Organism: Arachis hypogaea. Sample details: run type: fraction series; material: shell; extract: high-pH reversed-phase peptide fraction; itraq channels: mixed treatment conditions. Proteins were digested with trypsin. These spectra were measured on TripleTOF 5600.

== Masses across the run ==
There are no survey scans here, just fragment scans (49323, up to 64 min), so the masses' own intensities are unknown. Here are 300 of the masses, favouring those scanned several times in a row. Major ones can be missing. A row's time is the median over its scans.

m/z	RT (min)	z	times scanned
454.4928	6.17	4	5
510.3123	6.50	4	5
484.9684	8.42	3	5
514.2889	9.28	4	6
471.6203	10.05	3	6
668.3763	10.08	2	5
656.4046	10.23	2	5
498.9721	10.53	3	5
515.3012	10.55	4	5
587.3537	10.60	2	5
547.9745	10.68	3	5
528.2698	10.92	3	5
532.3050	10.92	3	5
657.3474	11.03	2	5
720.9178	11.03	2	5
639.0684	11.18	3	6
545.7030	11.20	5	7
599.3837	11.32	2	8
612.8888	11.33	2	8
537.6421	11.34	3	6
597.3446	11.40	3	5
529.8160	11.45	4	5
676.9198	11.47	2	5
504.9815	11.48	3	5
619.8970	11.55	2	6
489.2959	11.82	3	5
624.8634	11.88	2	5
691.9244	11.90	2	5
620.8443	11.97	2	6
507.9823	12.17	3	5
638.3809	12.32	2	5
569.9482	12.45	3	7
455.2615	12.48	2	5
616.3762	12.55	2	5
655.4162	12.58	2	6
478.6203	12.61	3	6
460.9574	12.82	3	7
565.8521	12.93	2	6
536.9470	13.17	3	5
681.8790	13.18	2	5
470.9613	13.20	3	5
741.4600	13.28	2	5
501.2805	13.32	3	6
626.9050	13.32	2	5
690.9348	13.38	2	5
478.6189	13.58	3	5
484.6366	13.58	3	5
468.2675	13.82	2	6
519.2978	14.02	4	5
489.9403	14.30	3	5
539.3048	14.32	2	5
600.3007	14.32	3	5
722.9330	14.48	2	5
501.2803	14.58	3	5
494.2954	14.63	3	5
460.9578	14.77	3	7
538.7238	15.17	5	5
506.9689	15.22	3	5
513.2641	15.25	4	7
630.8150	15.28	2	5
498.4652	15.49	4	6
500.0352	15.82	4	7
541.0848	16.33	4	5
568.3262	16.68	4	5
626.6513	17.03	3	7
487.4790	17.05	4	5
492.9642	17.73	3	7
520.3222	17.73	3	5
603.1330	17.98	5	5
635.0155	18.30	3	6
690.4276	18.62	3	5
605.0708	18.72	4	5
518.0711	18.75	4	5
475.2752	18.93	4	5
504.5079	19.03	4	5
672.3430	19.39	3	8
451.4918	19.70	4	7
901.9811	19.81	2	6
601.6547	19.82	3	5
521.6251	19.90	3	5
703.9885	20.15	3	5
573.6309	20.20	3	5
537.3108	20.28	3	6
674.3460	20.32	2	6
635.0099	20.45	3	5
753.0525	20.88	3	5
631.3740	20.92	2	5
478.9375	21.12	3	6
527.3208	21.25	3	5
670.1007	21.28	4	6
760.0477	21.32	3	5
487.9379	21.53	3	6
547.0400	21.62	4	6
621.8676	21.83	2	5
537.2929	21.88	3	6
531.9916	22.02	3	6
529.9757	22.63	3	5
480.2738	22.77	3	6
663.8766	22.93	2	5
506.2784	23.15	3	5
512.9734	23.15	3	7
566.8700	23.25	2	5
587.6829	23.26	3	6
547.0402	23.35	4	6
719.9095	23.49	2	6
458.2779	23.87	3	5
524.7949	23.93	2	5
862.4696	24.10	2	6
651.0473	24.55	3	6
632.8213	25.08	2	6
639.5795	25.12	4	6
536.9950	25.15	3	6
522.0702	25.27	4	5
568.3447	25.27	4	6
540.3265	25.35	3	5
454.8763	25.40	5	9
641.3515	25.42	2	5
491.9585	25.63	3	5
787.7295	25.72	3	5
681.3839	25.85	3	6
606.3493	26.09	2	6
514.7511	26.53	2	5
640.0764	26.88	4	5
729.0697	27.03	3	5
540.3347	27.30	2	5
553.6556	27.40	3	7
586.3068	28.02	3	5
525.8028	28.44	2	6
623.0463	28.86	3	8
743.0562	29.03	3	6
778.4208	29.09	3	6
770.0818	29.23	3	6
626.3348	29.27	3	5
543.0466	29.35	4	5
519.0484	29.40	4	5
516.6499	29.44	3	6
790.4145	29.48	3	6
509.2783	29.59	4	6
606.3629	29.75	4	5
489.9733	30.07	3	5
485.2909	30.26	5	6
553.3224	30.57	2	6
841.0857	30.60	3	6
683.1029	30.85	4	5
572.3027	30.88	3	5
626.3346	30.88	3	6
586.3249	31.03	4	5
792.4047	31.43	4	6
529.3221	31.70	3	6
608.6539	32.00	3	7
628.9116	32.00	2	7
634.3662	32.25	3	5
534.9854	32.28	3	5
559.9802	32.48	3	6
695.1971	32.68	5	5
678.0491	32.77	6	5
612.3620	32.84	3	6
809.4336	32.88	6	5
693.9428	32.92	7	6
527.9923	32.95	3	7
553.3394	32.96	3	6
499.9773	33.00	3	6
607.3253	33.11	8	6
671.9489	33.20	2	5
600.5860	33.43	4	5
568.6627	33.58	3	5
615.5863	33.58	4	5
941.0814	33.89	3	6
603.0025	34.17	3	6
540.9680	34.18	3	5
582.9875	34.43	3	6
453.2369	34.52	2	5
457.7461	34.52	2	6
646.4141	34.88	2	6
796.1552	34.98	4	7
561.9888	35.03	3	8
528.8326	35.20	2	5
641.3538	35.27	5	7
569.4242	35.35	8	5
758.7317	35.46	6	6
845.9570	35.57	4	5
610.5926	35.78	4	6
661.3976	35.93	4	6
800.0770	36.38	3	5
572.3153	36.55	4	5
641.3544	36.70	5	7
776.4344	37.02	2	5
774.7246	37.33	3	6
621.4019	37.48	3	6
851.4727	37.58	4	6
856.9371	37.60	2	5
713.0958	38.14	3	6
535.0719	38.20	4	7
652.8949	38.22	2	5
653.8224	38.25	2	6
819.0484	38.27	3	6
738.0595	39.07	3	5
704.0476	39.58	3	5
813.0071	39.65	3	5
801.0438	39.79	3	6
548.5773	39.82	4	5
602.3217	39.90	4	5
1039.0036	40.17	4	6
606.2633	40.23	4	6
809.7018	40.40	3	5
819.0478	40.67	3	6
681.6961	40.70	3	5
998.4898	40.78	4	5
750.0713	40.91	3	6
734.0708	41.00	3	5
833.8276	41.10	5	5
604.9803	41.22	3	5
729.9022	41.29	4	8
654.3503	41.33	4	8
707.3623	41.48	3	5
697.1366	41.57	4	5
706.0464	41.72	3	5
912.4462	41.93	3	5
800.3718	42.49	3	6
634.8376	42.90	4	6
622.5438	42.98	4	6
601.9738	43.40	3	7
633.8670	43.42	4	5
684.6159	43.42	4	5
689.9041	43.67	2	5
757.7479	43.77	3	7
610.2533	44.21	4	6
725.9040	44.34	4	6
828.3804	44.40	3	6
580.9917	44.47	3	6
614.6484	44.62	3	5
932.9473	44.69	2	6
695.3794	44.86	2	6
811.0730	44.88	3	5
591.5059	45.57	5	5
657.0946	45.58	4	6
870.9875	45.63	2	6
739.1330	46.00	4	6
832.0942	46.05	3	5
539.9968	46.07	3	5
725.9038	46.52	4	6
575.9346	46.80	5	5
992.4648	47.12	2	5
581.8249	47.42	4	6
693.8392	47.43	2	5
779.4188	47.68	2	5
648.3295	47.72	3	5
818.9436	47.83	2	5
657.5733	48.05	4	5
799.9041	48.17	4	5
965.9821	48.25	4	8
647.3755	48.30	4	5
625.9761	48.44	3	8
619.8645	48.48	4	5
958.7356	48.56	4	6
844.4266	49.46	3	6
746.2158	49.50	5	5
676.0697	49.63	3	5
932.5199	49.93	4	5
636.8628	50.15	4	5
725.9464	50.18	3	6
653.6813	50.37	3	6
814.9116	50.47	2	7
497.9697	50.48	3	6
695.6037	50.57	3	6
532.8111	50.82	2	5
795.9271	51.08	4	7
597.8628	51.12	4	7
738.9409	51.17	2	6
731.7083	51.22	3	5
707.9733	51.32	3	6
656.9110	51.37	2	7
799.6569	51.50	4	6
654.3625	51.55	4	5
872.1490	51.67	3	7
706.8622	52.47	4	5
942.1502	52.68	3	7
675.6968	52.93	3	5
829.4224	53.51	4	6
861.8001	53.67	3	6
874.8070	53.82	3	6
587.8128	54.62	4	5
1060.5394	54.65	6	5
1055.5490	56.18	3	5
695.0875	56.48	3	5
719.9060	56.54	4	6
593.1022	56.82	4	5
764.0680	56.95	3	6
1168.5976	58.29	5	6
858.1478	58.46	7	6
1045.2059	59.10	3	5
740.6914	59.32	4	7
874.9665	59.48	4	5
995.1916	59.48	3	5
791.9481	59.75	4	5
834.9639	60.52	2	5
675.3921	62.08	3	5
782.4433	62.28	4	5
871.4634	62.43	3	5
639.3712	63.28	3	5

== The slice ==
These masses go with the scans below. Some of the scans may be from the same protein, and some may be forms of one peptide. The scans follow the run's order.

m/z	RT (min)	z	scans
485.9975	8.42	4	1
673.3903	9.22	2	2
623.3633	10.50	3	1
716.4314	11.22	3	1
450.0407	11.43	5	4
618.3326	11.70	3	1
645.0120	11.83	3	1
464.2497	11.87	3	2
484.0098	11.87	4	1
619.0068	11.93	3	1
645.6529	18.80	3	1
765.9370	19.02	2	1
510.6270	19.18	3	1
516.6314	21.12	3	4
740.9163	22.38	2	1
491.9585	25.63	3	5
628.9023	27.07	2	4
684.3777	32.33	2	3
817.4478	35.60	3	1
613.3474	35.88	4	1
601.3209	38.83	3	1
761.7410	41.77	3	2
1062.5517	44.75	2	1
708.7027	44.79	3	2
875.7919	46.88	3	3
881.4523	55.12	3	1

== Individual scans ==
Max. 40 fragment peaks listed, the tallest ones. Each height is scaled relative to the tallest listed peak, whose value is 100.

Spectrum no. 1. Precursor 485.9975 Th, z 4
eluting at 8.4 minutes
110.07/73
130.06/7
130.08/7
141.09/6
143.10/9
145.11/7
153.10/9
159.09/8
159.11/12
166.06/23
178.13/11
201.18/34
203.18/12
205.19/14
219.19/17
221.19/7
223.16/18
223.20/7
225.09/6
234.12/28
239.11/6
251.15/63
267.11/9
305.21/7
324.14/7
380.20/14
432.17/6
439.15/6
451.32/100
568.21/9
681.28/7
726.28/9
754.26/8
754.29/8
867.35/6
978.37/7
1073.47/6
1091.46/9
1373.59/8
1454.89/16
Fragment ions:
- 451.32: y1 +K[iTRAQ8plex]
- 251.15: b2 +LH
- 380.20: b3 +E
- 681.28: b6 +GDE
- 867.35: b7 +W
- 1091.46: b9 +HS
- 1373.59: b13-H2O
- 223.16: a2
- 239.11: HE-CO internal
- 267.11: HE internal
- 439.15: HEGD internal
- 110.07: immonium H
Best candidate: LHEGDEWHSVGGSVK[iTRAQ8plex] (0.80)

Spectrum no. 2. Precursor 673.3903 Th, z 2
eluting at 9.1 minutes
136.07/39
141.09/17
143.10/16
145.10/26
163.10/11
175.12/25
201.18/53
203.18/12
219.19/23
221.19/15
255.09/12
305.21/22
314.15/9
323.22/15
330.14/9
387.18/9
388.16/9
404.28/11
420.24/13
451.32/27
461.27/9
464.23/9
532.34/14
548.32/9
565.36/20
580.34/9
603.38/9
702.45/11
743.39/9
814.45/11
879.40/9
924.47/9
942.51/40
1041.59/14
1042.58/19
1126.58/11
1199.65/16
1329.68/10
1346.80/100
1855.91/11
Fragment ions:
- 175.12: y1 +R
- 814.45: y8
- 942.51: y9 +Q
- 404.28: b1 +[iTRAQ8plex]-V
- 532.34: b2 +Q
- 603.38: b3 +A
- 702.45: b4 +V
- 305.21: tag ion
Best candidate: [iTRAQ8plex]-VQAVAVSPDR (0.98)

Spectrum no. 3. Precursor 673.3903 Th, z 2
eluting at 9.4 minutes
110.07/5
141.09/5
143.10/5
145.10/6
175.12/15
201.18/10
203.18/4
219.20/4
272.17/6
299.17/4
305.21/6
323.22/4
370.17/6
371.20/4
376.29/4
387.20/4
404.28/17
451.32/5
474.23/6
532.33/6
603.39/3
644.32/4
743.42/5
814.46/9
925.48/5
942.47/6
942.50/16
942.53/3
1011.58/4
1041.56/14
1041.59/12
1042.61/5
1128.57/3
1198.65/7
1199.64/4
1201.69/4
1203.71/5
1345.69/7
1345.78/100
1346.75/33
The same precursor as scan 2 and at about the same time. The peaks in common include scan 2's b1, b2, b3, y1 and y9.
Fragment ions:
- 175.12: y1 +R
- 387.20: y3 +PD
- 474.23: y4 +S
- 644.32: y6 +AV
- 743.42: y7 +V
- 942.50: y9 +QA
- 404.28: b1 +[iTRAQ8plex]-V
- 532.33: b2 +Q
- 603.39: b3 +A
- 370.17: y3-NH3
- 925.48: y9-NH3
- 376.29: a1
- 1345.78: parent
- 299.17: QAV internal
Best candidate: [iTRAQ8plex]-VQAVAVSPDR (0.99)

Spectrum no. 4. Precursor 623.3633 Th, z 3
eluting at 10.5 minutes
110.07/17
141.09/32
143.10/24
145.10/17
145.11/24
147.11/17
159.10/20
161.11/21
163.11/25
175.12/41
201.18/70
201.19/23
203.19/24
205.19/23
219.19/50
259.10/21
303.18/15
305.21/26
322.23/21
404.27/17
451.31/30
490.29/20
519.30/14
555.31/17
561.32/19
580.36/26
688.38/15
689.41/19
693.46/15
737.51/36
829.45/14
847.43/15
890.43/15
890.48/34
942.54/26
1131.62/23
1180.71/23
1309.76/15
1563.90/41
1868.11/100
Fragment ions:
- 175.12: y1 +R
- 1131.62: y10
- 737.51: b1 +[iTRAQ8plex]-K[iTRAQ8plex]
- 1180.71: b5
- 1309.76: b6 +E
- 1868.11: parent
Best candidate: [iTRAQ8plex]-K[iTRAQ8plex]LQSDELATVR (0.90)

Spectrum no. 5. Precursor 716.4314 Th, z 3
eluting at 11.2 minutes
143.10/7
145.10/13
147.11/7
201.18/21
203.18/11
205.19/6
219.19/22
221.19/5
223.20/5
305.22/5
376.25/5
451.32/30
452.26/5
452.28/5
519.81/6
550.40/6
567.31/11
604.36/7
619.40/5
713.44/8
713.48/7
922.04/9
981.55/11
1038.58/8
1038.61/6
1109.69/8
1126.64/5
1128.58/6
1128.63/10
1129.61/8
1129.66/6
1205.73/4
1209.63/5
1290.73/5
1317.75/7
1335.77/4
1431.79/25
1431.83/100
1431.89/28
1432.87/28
Fragment ions:
- 451.32: y1 +K[iTRAQ8plex]
- 713.44: y3 +YV
- 1109.69: y7
- 1038.61: b4
- 519.81: b4²⁺
- 1335.77: b7 +PVT
- 1317.75: b7-H2O
Best candidate: [iTRAQ8plex]-DK[iTRAQ8plex]GEPVTVYVK[iTRAQ8plex] (0.90)

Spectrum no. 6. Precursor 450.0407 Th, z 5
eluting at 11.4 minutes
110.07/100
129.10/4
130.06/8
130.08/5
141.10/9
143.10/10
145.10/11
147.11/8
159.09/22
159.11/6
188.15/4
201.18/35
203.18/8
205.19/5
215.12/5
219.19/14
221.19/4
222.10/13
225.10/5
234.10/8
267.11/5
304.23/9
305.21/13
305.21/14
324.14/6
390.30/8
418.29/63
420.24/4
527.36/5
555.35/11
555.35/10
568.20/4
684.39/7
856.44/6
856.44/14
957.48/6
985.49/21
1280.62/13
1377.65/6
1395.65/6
Fragment ions:
- 418.29: b1 +[iTRAQ8plex]-L
- 555.35: b2 +H
- 684.39: b3 +E
- 856.44: b5 +GD
- 985.49: b6 +E
- 1395.65: b9 +WHS
- 1377.65: b9-H2O
- 390.30: a1
- 527.36: a2
- 225.10: HS internal
- 267.11: HE internal
- 324.14: WH internal
- 110.07: immonium H
- 159.09: immonium W
- 305.21: tag ion
Best candidate: [iTRAQ8plex]-LHEGDEWHSVGGSVK[iTRAQ8plex] as its M+1 isotope (0.50)

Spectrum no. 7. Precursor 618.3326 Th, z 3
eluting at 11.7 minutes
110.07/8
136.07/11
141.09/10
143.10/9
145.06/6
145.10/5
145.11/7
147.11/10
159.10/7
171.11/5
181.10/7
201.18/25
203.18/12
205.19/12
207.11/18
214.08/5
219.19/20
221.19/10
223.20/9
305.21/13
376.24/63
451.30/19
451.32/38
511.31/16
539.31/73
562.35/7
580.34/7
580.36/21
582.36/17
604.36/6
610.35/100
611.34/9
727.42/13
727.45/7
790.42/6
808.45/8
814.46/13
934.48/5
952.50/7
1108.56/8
Fragment ions:
- 451.32: y1 +K[iTRAQ8plex]
- 580.36: y2 +E
- 727.42: y3 +F
- 814.46: y4 +S
- 376.24: b1 +[iTRAQ8plex]-A
- 539.31: b2 +Y
- 610.35: b3 +A
- 808.45: b5 +PT
- 952.50: b7 +SG
- 562.35: y2-H2O
- 790.42: b5-H2O
- 934.48: b7-H2O
- 1108.56: b9-H2O
- 582.36: a3
- 145.06: SG internal
- 136.07: immonium Y
Best candidate: [iTRAQ8plex]-AYAPTSGSSFEK[iTRAQ8plex] (0.99)

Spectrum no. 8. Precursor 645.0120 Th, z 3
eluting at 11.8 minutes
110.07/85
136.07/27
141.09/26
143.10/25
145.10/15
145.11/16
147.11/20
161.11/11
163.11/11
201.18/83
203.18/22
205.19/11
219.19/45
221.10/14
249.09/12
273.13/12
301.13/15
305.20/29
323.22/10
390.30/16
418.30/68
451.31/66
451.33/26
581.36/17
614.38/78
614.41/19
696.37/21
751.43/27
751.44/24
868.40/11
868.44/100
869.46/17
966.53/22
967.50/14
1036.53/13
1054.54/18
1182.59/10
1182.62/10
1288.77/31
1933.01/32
Fragment ions:
- 451.31: y1 +K[iTRAQ8plex]
- 614.38: y2 +Y
- 751.44: y3 +H
- 966.53: y5 +SQ
- 418.30: b1 +[iTRAQ8plex]-L
- 581.36: b2 +Y
- 868.44: b5 +DGD
- 967.50: b6 +V
- 1054.54: b7 +S
- 1182.59: b8 +Q
- 1036.53: b7-H2O
- 390.30: a1
- 273.13: HY-CO internal
- 301.13: HY internal
- 110.07: immonium H
- 136.07: immonium Y
Best candidate: [iTRAQ8plex]-LYDGDVSQHYK[iTRAQ8plex] (0.99)

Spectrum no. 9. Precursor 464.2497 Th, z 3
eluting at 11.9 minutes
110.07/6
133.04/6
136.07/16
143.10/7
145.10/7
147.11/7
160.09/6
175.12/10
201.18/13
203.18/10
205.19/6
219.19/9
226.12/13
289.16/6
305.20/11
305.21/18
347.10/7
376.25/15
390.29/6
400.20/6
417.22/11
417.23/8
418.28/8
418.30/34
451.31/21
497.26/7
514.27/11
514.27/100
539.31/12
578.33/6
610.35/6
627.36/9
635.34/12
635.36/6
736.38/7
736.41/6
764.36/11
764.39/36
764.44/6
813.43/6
Fragment ions:
- 175.12: y1 +R
- 289.16: y3 +GG
- 417.22: y4 +Q
- 514.27: y5 +P
- 627.36: y6 +I
- 813.43: y8 +GE
- 418.30: b1 +[iTRAQ8plex]-L
- 578.33: b2 +C[Carbamidomethyl]
- 635.34: b3 +G
- 764.39: b4 +E
- 400.20: y4-NH3
- 390.29: a1
- 226.12: PQ internal
- 347.10: C[Carbamidomethyl]GE internal
Best candidate: [iTRAQ8plex]-LC[Carbamidomethyl]GEIPQGGR (0.99)

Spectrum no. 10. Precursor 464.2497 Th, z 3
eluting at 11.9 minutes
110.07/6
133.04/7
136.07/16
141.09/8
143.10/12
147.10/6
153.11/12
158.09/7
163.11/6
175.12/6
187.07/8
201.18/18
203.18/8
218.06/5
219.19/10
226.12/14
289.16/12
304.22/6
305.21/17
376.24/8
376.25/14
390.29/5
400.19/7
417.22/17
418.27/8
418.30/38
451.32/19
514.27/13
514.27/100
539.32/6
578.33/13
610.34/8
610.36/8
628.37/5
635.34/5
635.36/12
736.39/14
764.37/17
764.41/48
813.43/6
Same precursor as scan 9 and at about the same time. Shared peaks include that scan's b1, b2, b4, y1, y3, y4, y5 and y8.
Fragment ions:
- 175.12: y1 +R
- 289.16: y3 +GG
- 417.22: y4 +Q
- 514.27: y5 +P
- 813.43: y8 +GEI
- 418.30: b1 +[iTRAQ8plex]-L
- 578.33: b2 +C[Carbamidomethyl]
- 635.36: b3 +G
- 764.41: b4 +E
- 158.09: y1-NH3
- 400.19: y4-NH3
- 610.34: y6-NH3
- 736.39: a4
- 187.07: GE internal
- 226.12: PQ internal
- 305.21: tag ion
Best candidate: [iTRAQ8plex]-LC[Carbamidomethyl]GEIPQGGR (0.99)

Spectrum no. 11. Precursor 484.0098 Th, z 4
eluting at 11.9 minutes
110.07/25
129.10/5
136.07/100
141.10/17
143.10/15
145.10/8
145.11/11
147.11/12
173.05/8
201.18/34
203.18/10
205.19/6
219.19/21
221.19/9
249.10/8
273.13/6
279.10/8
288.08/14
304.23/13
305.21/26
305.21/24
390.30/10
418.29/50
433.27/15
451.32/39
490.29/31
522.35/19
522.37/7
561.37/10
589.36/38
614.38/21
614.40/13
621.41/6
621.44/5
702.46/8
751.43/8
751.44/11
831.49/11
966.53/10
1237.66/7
Same neutral mass as scan 8, in a different charge state and at about the same time. Shared peaks include scan 8's b1, y1, y2, y3 and y5.
Fragment ions:
- 451.32: y1 +K[iTRAQ8plex]
- 614.38: y2 +Y
- 751.44: y3 +H
- 966.53: y5 +SQ
- 418.29: b1 +[iTRAQ8plex]-L
- 390.30: a1
- 288.08: DGD internal
- 110.07: immonium H
- 136.07: immonium Y
- 305.21: tag ion
Best candidate: [iTRAQ8plex]-LYDGDVSQHYK[iTRAQ8plex] (0.99)

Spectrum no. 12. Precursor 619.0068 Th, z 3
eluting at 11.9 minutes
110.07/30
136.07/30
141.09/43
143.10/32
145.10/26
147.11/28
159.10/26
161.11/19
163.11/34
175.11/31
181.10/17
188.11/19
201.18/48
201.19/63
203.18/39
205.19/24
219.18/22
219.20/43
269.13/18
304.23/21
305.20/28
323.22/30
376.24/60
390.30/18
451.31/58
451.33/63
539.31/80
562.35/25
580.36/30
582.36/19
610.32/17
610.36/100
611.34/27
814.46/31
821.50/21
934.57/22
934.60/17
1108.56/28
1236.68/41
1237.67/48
Fragment ions:
- 580.36: y2 +EK[iTRAQ8plex]
- 814.46: y4 +SF
- 376.24: b1 +[iTRAQ8plex]-A
- 539.31: b2 +Y
- 610.36: b3 +A
- 562.35: y2-H2O
- 1108.56: b9-H2O
- 582.36: a3
- 136.07: immonium Y
Best candidate: [iTRAQ8plex]-AYAPTSGSSFEK[iTRAQ8plex] as its M+2 isotope (0.70)

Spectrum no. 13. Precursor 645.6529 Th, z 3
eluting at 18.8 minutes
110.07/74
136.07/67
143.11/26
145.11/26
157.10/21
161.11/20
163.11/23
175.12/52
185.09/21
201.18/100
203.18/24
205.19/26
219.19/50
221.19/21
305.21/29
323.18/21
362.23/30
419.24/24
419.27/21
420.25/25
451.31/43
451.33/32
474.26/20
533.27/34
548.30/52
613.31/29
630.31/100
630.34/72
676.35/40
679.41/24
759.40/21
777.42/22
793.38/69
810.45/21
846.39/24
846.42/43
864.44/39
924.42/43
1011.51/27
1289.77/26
Fragment ions:
- 175.12: y1 +R
- 533.27: y5
- 630.31: y6 +P
- 793.38: y7 +Y
- 924.42: y8 +M
- 362.23: b1 +[iTRAQ8plex]-G
- 548.30: b3 +GE
- 676.35: b4 +Q
- 777.42: b5 +T
- 864.44: b6 +S
- 1011.51: b7 +F
- 759.40: b5-H2O
- 846.42: b6-H2O
- 157.10: GV internal
- 185.09: PS internal
- 136.07: immonium Y
- 305.21: tag ion
Best candidate: [iTRAQ8plex]-GGEQTSFMYPSGVDR (0.90)

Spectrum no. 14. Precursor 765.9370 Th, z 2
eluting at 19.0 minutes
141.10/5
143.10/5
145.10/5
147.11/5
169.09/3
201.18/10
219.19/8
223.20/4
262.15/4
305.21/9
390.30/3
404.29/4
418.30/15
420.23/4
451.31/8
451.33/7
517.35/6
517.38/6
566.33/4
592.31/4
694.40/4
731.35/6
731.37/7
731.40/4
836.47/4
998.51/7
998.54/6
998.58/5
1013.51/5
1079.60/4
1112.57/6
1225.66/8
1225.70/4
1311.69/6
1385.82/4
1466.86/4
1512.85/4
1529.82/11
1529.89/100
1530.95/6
Fragment ions:
- 566.33: y2 +DK[iTRAQ8plex]
- 694.40: y3 +Q
- 1013.51: y6 +GFD
- 1112.57: y7 +V
- 418.30: b1 +[iTRAQ8plex]-I
- 836.47: b5
- 390.30: a1
- 305.21: tag ion
Best candidate: [iTRAQ8plex]-IVGFDQDK[iTRAQ8plex] as its M+1 isotope (0.60)

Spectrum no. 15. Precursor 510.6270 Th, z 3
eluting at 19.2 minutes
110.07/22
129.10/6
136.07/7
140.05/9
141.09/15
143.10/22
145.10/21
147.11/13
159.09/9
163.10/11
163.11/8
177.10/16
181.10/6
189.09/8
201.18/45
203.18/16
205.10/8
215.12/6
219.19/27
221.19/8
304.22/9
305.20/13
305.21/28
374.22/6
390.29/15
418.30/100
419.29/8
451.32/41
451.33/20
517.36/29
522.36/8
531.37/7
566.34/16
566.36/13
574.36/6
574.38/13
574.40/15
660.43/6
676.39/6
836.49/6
Fragment ions:
- 451.32: y1 +K[iTRAQ8plex]
- 566.34: y2 +D
- 418.30: b1 +[iTRAQ8plex]-I
- 517.36: b2 +V
- 574.40: b3 +G
- 836.49: b5 +FD
- 676.39: y3-H2O
- 390.29: a1
Best candidate: [iTRAQ8plex]-IVGFDQDK[iTRAQ8plex] (0.99)

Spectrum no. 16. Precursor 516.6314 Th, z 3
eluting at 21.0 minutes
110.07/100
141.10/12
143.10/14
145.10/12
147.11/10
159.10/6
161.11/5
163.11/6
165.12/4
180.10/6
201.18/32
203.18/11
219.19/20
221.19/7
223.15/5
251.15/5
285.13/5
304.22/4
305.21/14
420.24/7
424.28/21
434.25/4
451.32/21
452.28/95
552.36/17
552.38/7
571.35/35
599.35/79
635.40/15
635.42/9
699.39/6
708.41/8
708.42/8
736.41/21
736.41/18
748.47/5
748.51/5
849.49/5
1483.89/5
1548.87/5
Fragment ions:
- 451.32: y1 +K[iTRAQ8plex]
- 552.36: y2 +T
- 699.39: y3 +M[Oxidation]
- 452.28: b1 +[iTRAQ8plex]-F
- 599.35: b2 +F
- 736.41: b3 +H
- 849.49: b4 +L
- 635.40: y3-CH4SO
- 424.28: a1
- 571.35: a2
- 708.41: a3
- 223.15: HL-CO internal
- 251.15: HL internal
- 285.13: FH internal
- 110.07: immonium H
Best candidate: [iTRAQ8plex]-FFHLM[Oxidation]TK[iTRAQ8plex] (0.99)

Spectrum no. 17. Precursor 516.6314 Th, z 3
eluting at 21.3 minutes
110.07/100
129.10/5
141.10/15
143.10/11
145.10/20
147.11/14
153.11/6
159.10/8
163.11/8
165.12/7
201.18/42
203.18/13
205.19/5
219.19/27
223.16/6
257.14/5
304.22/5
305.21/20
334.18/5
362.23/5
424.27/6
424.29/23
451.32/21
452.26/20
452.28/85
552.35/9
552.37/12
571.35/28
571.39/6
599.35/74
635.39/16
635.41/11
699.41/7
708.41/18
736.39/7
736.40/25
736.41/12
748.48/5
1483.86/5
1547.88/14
The same precursor as scan 16 and at about the same time. Recurring here: that scan's b1, b2, b3, y1, y2 and y3.
Fragment ions:
- 451.32: y1 +K[iTRAQ8plex]
- 552.37: y2 +T
- 699.41: y3 +M[Oxidation]
- 452.28: b1 +[iTRAQ8plex]-F
- 599.35: b2 +F
- 736.41: b3 +H
- 424.29: a1
- 571.35: a2
- 708.41: a3
- 110.07: immonium H
Best candidate: [iTRAQ8plex]-FFHLM[Oxidation]TK[iTRAQ8plex] (0.99)

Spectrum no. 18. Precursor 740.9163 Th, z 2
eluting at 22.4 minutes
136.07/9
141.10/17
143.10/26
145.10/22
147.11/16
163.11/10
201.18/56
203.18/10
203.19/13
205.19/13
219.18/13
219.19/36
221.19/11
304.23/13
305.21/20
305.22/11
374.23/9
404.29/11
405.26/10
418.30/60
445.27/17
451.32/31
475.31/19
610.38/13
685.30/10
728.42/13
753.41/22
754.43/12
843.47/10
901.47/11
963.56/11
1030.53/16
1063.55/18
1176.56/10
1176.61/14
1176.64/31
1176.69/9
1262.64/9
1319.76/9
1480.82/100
Fragment ions:
- 451.32: y1 +K[iTRAQ8plex]
- 728.42: y3 +NY
- 1063.55: y6 +STM[Oxidation]
- 418.30: b1 +[iTRAQ8plex]-L
- 753.41: b4 +STM[Oxidation]
- 1030.53: b6 +NY
Best candidate: [iTRAQ8plex]-LSTM[Oxidation]NYK[iTRAQ8plex] (0.60)

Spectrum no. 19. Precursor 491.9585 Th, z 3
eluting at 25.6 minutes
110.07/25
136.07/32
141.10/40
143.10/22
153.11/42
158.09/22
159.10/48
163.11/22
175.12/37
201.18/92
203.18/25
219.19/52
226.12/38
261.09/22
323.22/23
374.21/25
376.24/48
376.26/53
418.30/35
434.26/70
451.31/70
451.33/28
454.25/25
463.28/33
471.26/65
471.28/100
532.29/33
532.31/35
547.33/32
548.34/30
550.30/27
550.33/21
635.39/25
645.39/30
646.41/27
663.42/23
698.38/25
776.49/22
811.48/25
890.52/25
Fragment ions:
- 175.12: y1 +R
- 374.21: y3 +QA
- 471.26: y4 +P
- 698.38: y6 +NI
- 811.48: y7 +L
- 376.26: b1 +[iTRAQ8plex]-A
- 463.28: b2 +S
- 776.49: b5 +SLL
- 890.52: b6 +N
- 158.09: y1-NH3
- 532.29: b3-H2O
- 645.39: b4-H2O
Best candidate: [iTRAQ8plex]-ASSLLNIPQAR (0.99)

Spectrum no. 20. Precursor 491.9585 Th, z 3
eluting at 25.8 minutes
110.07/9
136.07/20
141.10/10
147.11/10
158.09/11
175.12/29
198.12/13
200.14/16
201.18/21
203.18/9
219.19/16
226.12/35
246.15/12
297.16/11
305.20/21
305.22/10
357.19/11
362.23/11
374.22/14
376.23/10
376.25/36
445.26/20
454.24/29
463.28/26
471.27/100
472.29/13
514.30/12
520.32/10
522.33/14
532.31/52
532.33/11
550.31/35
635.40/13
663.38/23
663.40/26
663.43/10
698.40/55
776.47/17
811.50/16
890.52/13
Same precursor as scan 19 and at about the same time. Recurring here: that scan's b1, b2, b5, b6, y1, y3, y4 and y6.
Fragment ions:
- 175.12: y1 +R
- 246.15: y2 +A
- 374.22: y3 +Q
- 471.27: y4 +P
- 698.40: y6 +NI
- 376.25: b1 +[iTRAQ8plex]-A
- 463.28: b2 +S
- 550.31: b3 +S
- 663.40: b4 +L
- 776.47: b5 +L
- 890.52: b6 +N
- 158.09: y1-NH3
- 357.19: y3-NH3
- 454.24: y4-NH3
- 532.31: b3-H2O
- 198.12: PQ-CO internal
- 226.12: PQ internal
Best candidate: [iTRAQ8plex]-ASSLLNIPQAR (0.99)

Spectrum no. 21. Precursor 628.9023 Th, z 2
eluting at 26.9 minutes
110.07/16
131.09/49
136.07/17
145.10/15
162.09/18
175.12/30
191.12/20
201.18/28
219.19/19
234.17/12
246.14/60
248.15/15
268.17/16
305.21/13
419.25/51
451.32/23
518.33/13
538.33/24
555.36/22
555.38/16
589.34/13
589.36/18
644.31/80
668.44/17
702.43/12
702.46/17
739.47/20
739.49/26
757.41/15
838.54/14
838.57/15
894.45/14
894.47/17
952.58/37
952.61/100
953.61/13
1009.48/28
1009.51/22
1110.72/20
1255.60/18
Fragment ions:
- 175.12: y1 +R
- 555.36: y5
- 668.44: y6 +L
- 739.49: y7 +A
- 838.54: y8 +V
- 419.25: b1 +[iTRAQ8plex]-N
- 518.33: b2 +V
- 589.36: b3 +A
- 702.43: b4 +L
- 538.33: y5-NH3
- 952.58: b7-NH3
- 268.17: LPG internal
Best candidate: [iTRAQ8plex]-NVALPGLIR (0.99)

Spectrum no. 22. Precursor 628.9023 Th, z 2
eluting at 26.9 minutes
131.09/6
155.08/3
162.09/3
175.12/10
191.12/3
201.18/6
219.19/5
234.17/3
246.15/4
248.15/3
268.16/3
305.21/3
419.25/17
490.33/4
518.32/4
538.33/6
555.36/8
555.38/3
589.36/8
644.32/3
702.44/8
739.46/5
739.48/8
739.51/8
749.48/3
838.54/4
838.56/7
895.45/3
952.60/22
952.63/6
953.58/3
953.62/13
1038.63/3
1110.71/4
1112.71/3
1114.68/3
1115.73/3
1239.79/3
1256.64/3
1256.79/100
The same precursor as scan 21 and at about the same time. Recurring here: that scan's b1, b2, b3, b4, y1, y5 and y7.
Fragment ions:
- 175.12: y1 +R
- 555.36: y5
- 739.48: y7 +AL
- 838.56: y8 +V
- 419.25: b1 +[iTRAQ8plex]-N
- 518.32: b2 +V
- 589.36: b3 +A
- 702.44: b4 +L
- 538.33: y5-NH3
- 490.33: a2
- 1256.79: parent
- 305.21: tag ion
Best candidate: [iTRAQ8plex]-NVALPGLIR (0.99)

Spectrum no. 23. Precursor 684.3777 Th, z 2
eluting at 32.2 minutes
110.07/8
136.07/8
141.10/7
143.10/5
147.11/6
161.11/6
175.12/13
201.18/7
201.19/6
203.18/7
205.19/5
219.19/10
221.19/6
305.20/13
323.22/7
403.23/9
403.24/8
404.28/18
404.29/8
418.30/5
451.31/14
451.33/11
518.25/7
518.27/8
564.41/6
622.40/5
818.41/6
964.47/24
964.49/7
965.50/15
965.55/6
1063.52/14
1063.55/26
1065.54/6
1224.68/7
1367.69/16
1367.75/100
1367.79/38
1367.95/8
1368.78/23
Fragment ions:
- 175.12: y1 +R
- 403.23: y3 +VE
- 518.25: y4 +D
- 964.47: y8
- 404.28: b1 +[iTRAQ8plex]-V
Best candidate: [iTRAQ8plex]-VFALDDVER (0.90)

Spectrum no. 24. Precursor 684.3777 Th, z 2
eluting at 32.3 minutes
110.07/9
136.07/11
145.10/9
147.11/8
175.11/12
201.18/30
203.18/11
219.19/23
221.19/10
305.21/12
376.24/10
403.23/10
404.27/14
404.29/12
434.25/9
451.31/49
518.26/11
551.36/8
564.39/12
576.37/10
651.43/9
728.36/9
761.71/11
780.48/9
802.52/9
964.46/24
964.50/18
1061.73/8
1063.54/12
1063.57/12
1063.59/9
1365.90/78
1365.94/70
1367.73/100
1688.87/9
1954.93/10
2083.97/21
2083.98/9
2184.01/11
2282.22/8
Fragment ions:
- 403.23: y3 +VER
- 518.26: y4 +D
- 964.46: y8
- 404.29: b1 +[iTRAQ8plex]-V
- 551.36: b2 +F
- 728.36: y6-H2O
Best candidate: [iTRAQ8plex]-VFALDDVER (0.90)

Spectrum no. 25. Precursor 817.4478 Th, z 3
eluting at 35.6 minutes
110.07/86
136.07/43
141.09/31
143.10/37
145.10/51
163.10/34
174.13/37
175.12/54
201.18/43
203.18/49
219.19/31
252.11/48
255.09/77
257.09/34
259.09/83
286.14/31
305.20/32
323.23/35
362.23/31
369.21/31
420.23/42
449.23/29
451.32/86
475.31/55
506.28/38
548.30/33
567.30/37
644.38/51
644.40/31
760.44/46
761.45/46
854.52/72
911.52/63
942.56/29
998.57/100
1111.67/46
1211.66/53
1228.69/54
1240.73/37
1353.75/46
Fragment ions:
- 175.12: y1 +R
- 644.38: y6
- 854.52: y8 +PI
- 911.52: y9 +G
- 998.57: y10 +S
- 1111.67: y11 +L
- 1353.75: y13 +NQ
- 362.23: b1 +[iTRAQ8plex]-G
- 475.31: b2 +I
- 760.44: b5 +GLD
- 1211.66: b9
- 942.56: b7-H2O
- 286.14: GLD internal
- 369.21: IPAS internal
- 110.07: immonium H
Best candidate: [iTRAQ8plex]-GIGLDLSHNQLSGPIPASLTR (0.90)

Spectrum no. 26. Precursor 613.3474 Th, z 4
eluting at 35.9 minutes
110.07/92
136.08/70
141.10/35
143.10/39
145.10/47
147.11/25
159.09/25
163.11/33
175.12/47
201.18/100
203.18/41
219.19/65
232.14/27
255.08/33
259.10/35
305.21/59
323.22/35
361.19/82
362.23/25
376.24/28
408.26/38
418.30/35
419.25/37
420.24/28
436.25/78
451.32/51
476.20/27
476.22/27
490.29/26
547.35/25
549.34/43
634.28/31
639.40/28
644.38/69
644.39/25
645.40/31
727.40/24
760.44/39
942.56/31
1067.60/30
Same neutral mass as scan 25, at another charge and at about the same time. Recurring here: scan 25's b1, b5, y1 and y6.
Fragment ions:
- 175.12: y1 +R
- 644.38: y6
- 362.23: b1 +[iTRAQ8plex]-G
- 760.44: b5
- 419.25: y8-NH3²⁺
- 942.56: b7-H2O
- 110.07: immonium H
Best candidate: [iTRAQ8plex]-GIGLDLSHNQLSGPIPASLTR (0.60)

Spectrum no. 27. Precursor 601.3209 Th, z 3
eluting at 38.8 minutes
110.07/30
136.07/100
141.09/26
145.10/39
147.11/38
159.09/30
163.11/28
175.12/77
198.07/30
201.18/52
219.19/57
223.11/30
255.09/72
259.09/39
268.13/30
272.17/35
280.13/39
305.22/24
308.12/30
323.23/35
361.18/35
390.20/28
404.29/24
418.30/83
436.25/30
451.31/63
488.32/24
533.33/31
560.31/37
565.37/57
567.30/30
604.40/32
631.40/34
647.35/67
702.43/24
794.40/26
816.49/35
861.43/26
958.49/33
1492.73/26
Fragment ions:
- 175.12: y1 +R
- 390.20: y3 +QS
- 560.31: y5 +GL
- 647.35: y6 +S
- 794.40: y7 +F
- 567.30: b2 +[iTRAQ8plex]-FD
Best candidate: [iTRAQ8plex]-FDSGPSLFSGLQSR (0.90)

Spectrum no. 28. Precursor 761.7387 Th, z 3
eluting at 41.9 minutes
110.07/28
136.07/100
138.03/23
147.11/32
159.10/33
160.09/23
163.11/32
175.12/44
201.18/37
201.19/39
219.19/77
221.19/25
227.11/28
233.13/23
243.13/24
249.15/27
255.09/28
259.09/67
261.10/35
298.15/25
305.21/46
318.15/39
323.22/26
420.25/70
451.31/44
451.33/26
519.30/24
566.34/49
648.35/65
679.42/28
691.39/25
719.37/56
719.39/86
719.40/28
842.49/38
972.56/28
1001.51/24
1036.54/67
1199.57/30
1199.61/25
Fragment ions:
- 566.34: y2 +DK[iTRAQ8plex]
- 679.42: y3 +L
- 842.49: y4 +Y
- 420.25: b1 +[iTRAQ8plex]-D
- 519.30: b2 +V
- 648.35: b3 +E
- 719.39: b4 +A
- 1036.54: b7 +PYG
- 1199.57: b8 +Y
- 691.39: a4
- 136.07: immonium Y
- 305.21: tag ion
Best candidate: [iTRAQ8plex]-DVEAPYGYIEYLDK[iTRAQ8plex] (0.99)

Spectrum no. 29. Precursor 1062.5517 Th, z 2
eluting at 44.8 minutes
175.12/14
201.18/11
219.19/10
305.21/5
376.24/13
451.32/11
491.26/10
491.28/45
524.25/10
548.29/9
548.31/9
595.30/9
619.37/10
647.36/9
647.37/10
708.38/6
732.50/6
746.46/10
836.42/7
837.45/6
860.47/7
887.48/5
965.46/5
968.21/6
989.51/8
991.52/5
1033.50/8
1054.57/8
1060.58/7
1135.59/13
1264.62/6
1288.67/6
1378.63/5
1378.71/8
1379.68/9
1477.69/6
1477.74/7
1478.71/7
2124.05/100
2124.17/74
Fragment ions:
- 175.12: y1 +R
- 524.25: y4 +YAD
- 708.38: y6 +IA
- 836.42: y7 +Q
- 965.46: y8 +E
- 1135.59: y10 +AV
- 1264.62: y11 +E
- 1477.74: y13 +VN
- 491.28: b2 +[iTRAQ8plex]-AD
- 548.29: b3 +G
- 647.36: b4 +V
- 860.47: b6 +VN
- 989.51: b7 +E
- 1060.58: b8 +A
- 1288.67: b10 +VE
Best candidate: [iTRAQ8plex]-ADGVVNEAVEQIAYADR (0.99)

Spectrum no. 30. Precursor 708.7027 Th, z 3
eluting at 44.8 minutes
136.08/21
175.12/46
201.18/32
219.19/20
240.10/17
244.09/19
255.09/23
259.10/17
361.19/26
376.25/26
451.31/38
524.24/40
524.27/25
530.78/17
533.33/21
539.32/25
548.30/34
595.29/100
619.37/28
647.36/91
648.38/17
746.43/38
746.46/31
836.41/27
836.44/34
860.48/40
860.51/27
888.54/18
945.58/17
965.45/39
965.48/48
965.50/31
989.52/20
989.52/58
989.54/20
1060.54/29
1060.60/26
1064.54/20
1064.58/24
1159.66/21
Same neutral mass as scan 29, at another charge and at about the same time. Recurring here: that scan's b3, b4, b6, b7, y1, y4, y7 and y8.
Fragment ions:
- 175.12: y1 +R
- 361.19: y3 +AD
- 524.24: y4 +Y
- 595.29: y5 +A
- 836.44: y7 +QI
- 965.48: y8 +E
- 1064.54: y9 +V
- 376.25: b1 +[iTRAQ8plex]-A
- 548.30: b3 +DG
- 647.36: b4 +V
- 746.43: b5 +V
- 860.48: b6 +N
- 989.52: b7 +E
- 1060.54: b8 +A
- 524.27: y9-NH3²⁺
- 619.37: a4
- 136.08: immonium Y
Best candidate: [iTRAQ8plex]-ADGVVNEAVEQIAYADR (0.99)

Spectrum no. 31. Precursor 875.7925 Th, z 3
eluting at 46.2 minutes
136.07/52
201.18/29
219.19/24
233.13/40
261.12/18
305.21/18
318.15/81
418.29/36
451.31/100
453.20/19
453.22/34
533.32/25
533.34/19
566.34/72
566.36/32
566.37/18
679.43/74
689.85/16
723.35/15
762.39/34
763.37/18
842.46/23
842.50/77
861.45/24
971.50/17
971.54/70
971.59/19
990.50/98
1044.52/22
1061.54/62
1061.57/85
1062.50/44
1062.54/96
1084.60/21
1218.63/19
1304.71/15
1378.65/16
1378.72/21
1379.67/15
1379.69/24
Relative to scan 28, the neutral mass is about 342.16 Da heavier. Shared peaks include that scan's y2, y3 and y4. Shifted by that mass: that scan's b1 to 762.39 (b4 here), b2 to 861.45 (b5 here), b3 to 990.50 (b6 here), b4 to 1061.54 (b7 here).
Fragment ions:
- 451.31: y1 +K[iTRAQ8plex]
- 566.34: y2 +D
- 679.43: y3 +L
- 842.50: y4 +Y
- 971.54: y5 +E
- 1084.60: y6 +I
- 1304.71: y8 +GY
- 418.29: b1 +[iTRAQ8plex]-I
- 533.32: b2 +N[Deamidated]
- 762.39: b4 +ND
- 861.45: b5 +V
- 990.50: b6 +E
- 1061.54: b7 +A
- 1044.52: b7-NH3
- 233.13: PY-CO internal
- 261.12: PY internal
- 318.15: PYG internal
- 136.07: immonium Y
- 305.21: tag ion
Best candidate: [iTRAQ8plex]-IN[Deamidated]NDVEAPYGYIEYLDK[iTRAQ8plex] (0.90); alternatively [iTRAQ8plex]-INN[Deamidated]DVEAPYGYIEYLDK[iTRAQ8plex] (0.05)
Same sequence; the site is what is uncertain.

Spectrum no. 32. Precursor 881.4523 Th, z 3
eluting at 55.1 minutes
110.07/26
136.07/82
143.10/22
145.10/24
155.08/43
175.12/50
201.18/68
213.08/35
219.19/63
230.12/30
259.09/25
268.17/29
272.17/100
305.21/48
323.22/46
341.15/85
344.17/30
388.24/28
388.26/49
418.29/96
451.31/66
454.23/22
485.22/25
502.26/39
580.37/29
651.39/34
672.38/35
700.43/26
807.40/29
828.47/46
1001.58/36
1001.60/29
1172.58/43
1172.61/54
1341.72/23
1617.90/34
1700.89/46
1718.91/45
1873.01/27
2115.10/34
Fragment ions:
- 175.12: y1 +R
- 502.26: y4 +PTE
- 672.38: y6 +GL
- 828.47: y8 +GV
- 418.29: b1 +[iTRAQ8plex]-L
- 700.43: b4 +PNA
- 1172.58: b8
- 268.17: GLP internal
- 136.07: immonium Y
- 305.21: tag ion
Best candidate: [iTRAQ8plex]-LPNAPDMEIFSMYGVGLPTER as its M+1 isotope (0.85)

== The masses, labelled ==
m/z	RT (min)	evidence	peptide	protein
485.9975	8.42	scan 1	LHEGDEWHSVGGSVK[iTRAQ8plex] (uncertain)	Bet v I/Major latex protein domain-containing protein (A0A445BZ50), if the peptide is right
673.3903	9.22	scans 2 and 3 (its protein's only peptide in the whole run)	[iTRAQ8plex]-VQAVAVSPDR	Uncharacterized protein (A0A445B100) (rests on one peptide)
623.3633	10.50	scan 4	[iTRAQ8plex]-K[iTRAQ8plex]LQSDELATVR	PDZ domain-containing protein (A0A445D108)
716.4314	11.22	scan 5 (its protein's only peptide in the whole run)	[iTRAQ8plex]-DK[iTRAQ8plex]GEPVTVYVK[iTRAQ8plex]	C2H2-type domain-containing protein (A0A445CQ48) (rests on one peptide)
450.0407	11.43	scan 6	[iTRAQ8plex]-LHEGDEWHSVGGSVK[iTRAQ8plex] as its M+1 isotope (uncertain)	Bet v I/Major latex protein domain-containing protein (A0A445BZ50), if the peptide is right
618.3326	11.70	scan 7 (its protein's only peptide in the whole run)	[iTRAQ8plex]-AYAPTSGSSFEK[iTRAQ8plex]	Apyrase (A0A445CT43) (rests on one peptide)
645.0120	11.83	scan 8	[iTRAQ8plex]-LYDGDVSQHYK[iTRAQ8plex]	Bet v I/Major latex protein domain-containing protein (A0A445BZ50)
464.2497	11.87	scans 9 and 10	[iTRAQ8plex]-LC[Carbamidomethyl]GEIPQGGR	Leucine-rich repeat-containing N-terminal plant-type domain-containing protein (A0A444YHE1)
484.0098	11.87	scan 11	[iTRAQ8plex]-LYDGDVSQHYK[iTRAQ8plex]	Bet v I/Major latex protein domain-containing protein (A0A445BZ50)
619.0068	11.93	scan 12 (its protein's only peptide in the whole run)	[iTRAQ8plex]-AYAPTSGSSFEK[iTRAQ8plex] as its M+2 isotope (uncertain)	Apyrase (A0A445CT43), if the peptide is right (rests on one peptide)
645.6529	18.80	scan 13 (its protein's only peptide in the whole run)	[iTRAQ8plex]-GGEQTSFMYPSGVDR	mitogen-activated protein kinase (A0A444ZU22) (rests on one peptide)
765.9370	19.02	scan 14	[iTRAQ8plex]-IVGFDQDK[iTRAQ8plex] as its M+1 isotope (uncertain)	PDZ domain-containing protein (A0A445D108), if the peptide is right
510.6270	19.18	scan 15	[iTRAQ8plex]-IVGFDQDK[iTRAQ8plex]	PDZ domain-containing protein (A0A445D108)
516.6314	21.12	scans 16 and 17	[iTRAQ8plex]-FFHLM[Oxidation]TK[iTRAQ8plex]	Bet v I/Major latex protein domain-containing protein (A0A445BZ50)
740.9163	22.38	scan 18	[iTRAQ8plex]-LSTM[Oxidation]NYK[iTRAQ8plex] (uncertain)	-
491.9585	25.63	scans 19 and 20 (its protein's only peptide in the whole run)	[iTRAQ8plex]-ASSLLNIPQAR	Delta-1-pyrroline-5-carboxylate synthase (A0A445DQM8) (rests on one peptide)
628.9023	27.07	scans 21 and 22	[iTRAQ8plex]-NVALPGLIR	Uncharacterized protein (A0A444YHD0)
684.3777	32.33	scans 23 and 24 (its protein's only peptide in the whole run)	[iTRAQ8plex]-VFALDDVER	Calcium homeostasis endoplasmic reticulum protein (A0A444XY72) (rests on one peptide)
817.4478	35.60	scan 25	[iTRAQ8plex]-GIGLDLSHNQLSGPIPASLTR	Leucine-rich repeat-containing N-terminal plant-type domain-containing protein (A0A444YHE1)
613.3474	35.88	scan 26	[iTRAQ8plex]-GIGLDLSHNQLSGPIPASLTR (uncertain)	Leucine-rich repeat-containing N-terminal plant-type domain-containing protein (A0A444YHE1), if the peptide is right
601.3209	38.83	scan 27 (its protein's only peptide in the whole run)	[iTRAQ8plex]-FDSGPSLFSGLQSR	Amine oxidase domain-containing protein (A0A445AYK5) (rests on one peptide)
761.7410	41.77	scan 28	[iTRAQ8plex]-DVEAPYGYIEYLDK[iTRAQ8plex]	Bet v I/Major latex protein domain-containing protein (A0A445BZ50)
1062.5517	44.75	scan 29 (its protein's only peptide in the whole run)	[iTRAQ8plex]-ADGVVNEAVEQIAYADR	COBW domain-containing protein (A0A6B9VBU7) (rests on one peptide)
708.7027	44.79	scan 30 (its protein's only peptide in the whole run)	[iTRAQ8plex]-ADGVVNEAVEQIAYADR	COBW domain-containing protein (A0A6B9VBU7) (rests on one peptide)
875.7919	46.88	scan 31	[iTRAQ8plex]-IN[Deamidated]NDVEAPYGYIEYLDK[iTRAQ8plex] (site uncertain)	Bet v I/Major latex protein domain-containing protein (A0A445BZ50)
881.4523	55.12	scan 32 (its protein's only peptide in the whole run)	[iTRAQ8plex]-LPNAPDMEIFSMYGVGLPTER as its M+1 isotope	phospholipid:diacylglycerol acyltransferase (A0A444XGI9) (rests on one peptide)

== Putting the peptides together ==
- Scans 4 and 15: 2 peptides of PDZ domain-containing protein (Ahy_A05g022569, A0A445D108). These scans cover residues 117-127 and 199-206 of its 443 residues. Scan 14 may belong here too.
- Scans 8, 11, 16, 17, 28 and 31: 4 peptides of Bet v I/Major latex protein domain-containing protein (Ahy_A08g040421, A0A445BZ50). These scans cover residues 20-26, 88-98 and 125-141 of its 153 residues. Scans 1 and 6 may belong here too.
- Scans 9, 10 and 25: 2 peptides of Leucine-rich repeat-containing N-terminal plant-type domain-containing protein (Ahy_B06g080174, A0A444YHE1). These scans cover residues 194-214 and 299-308 of its 332 residues. Scan 26 may belong here too.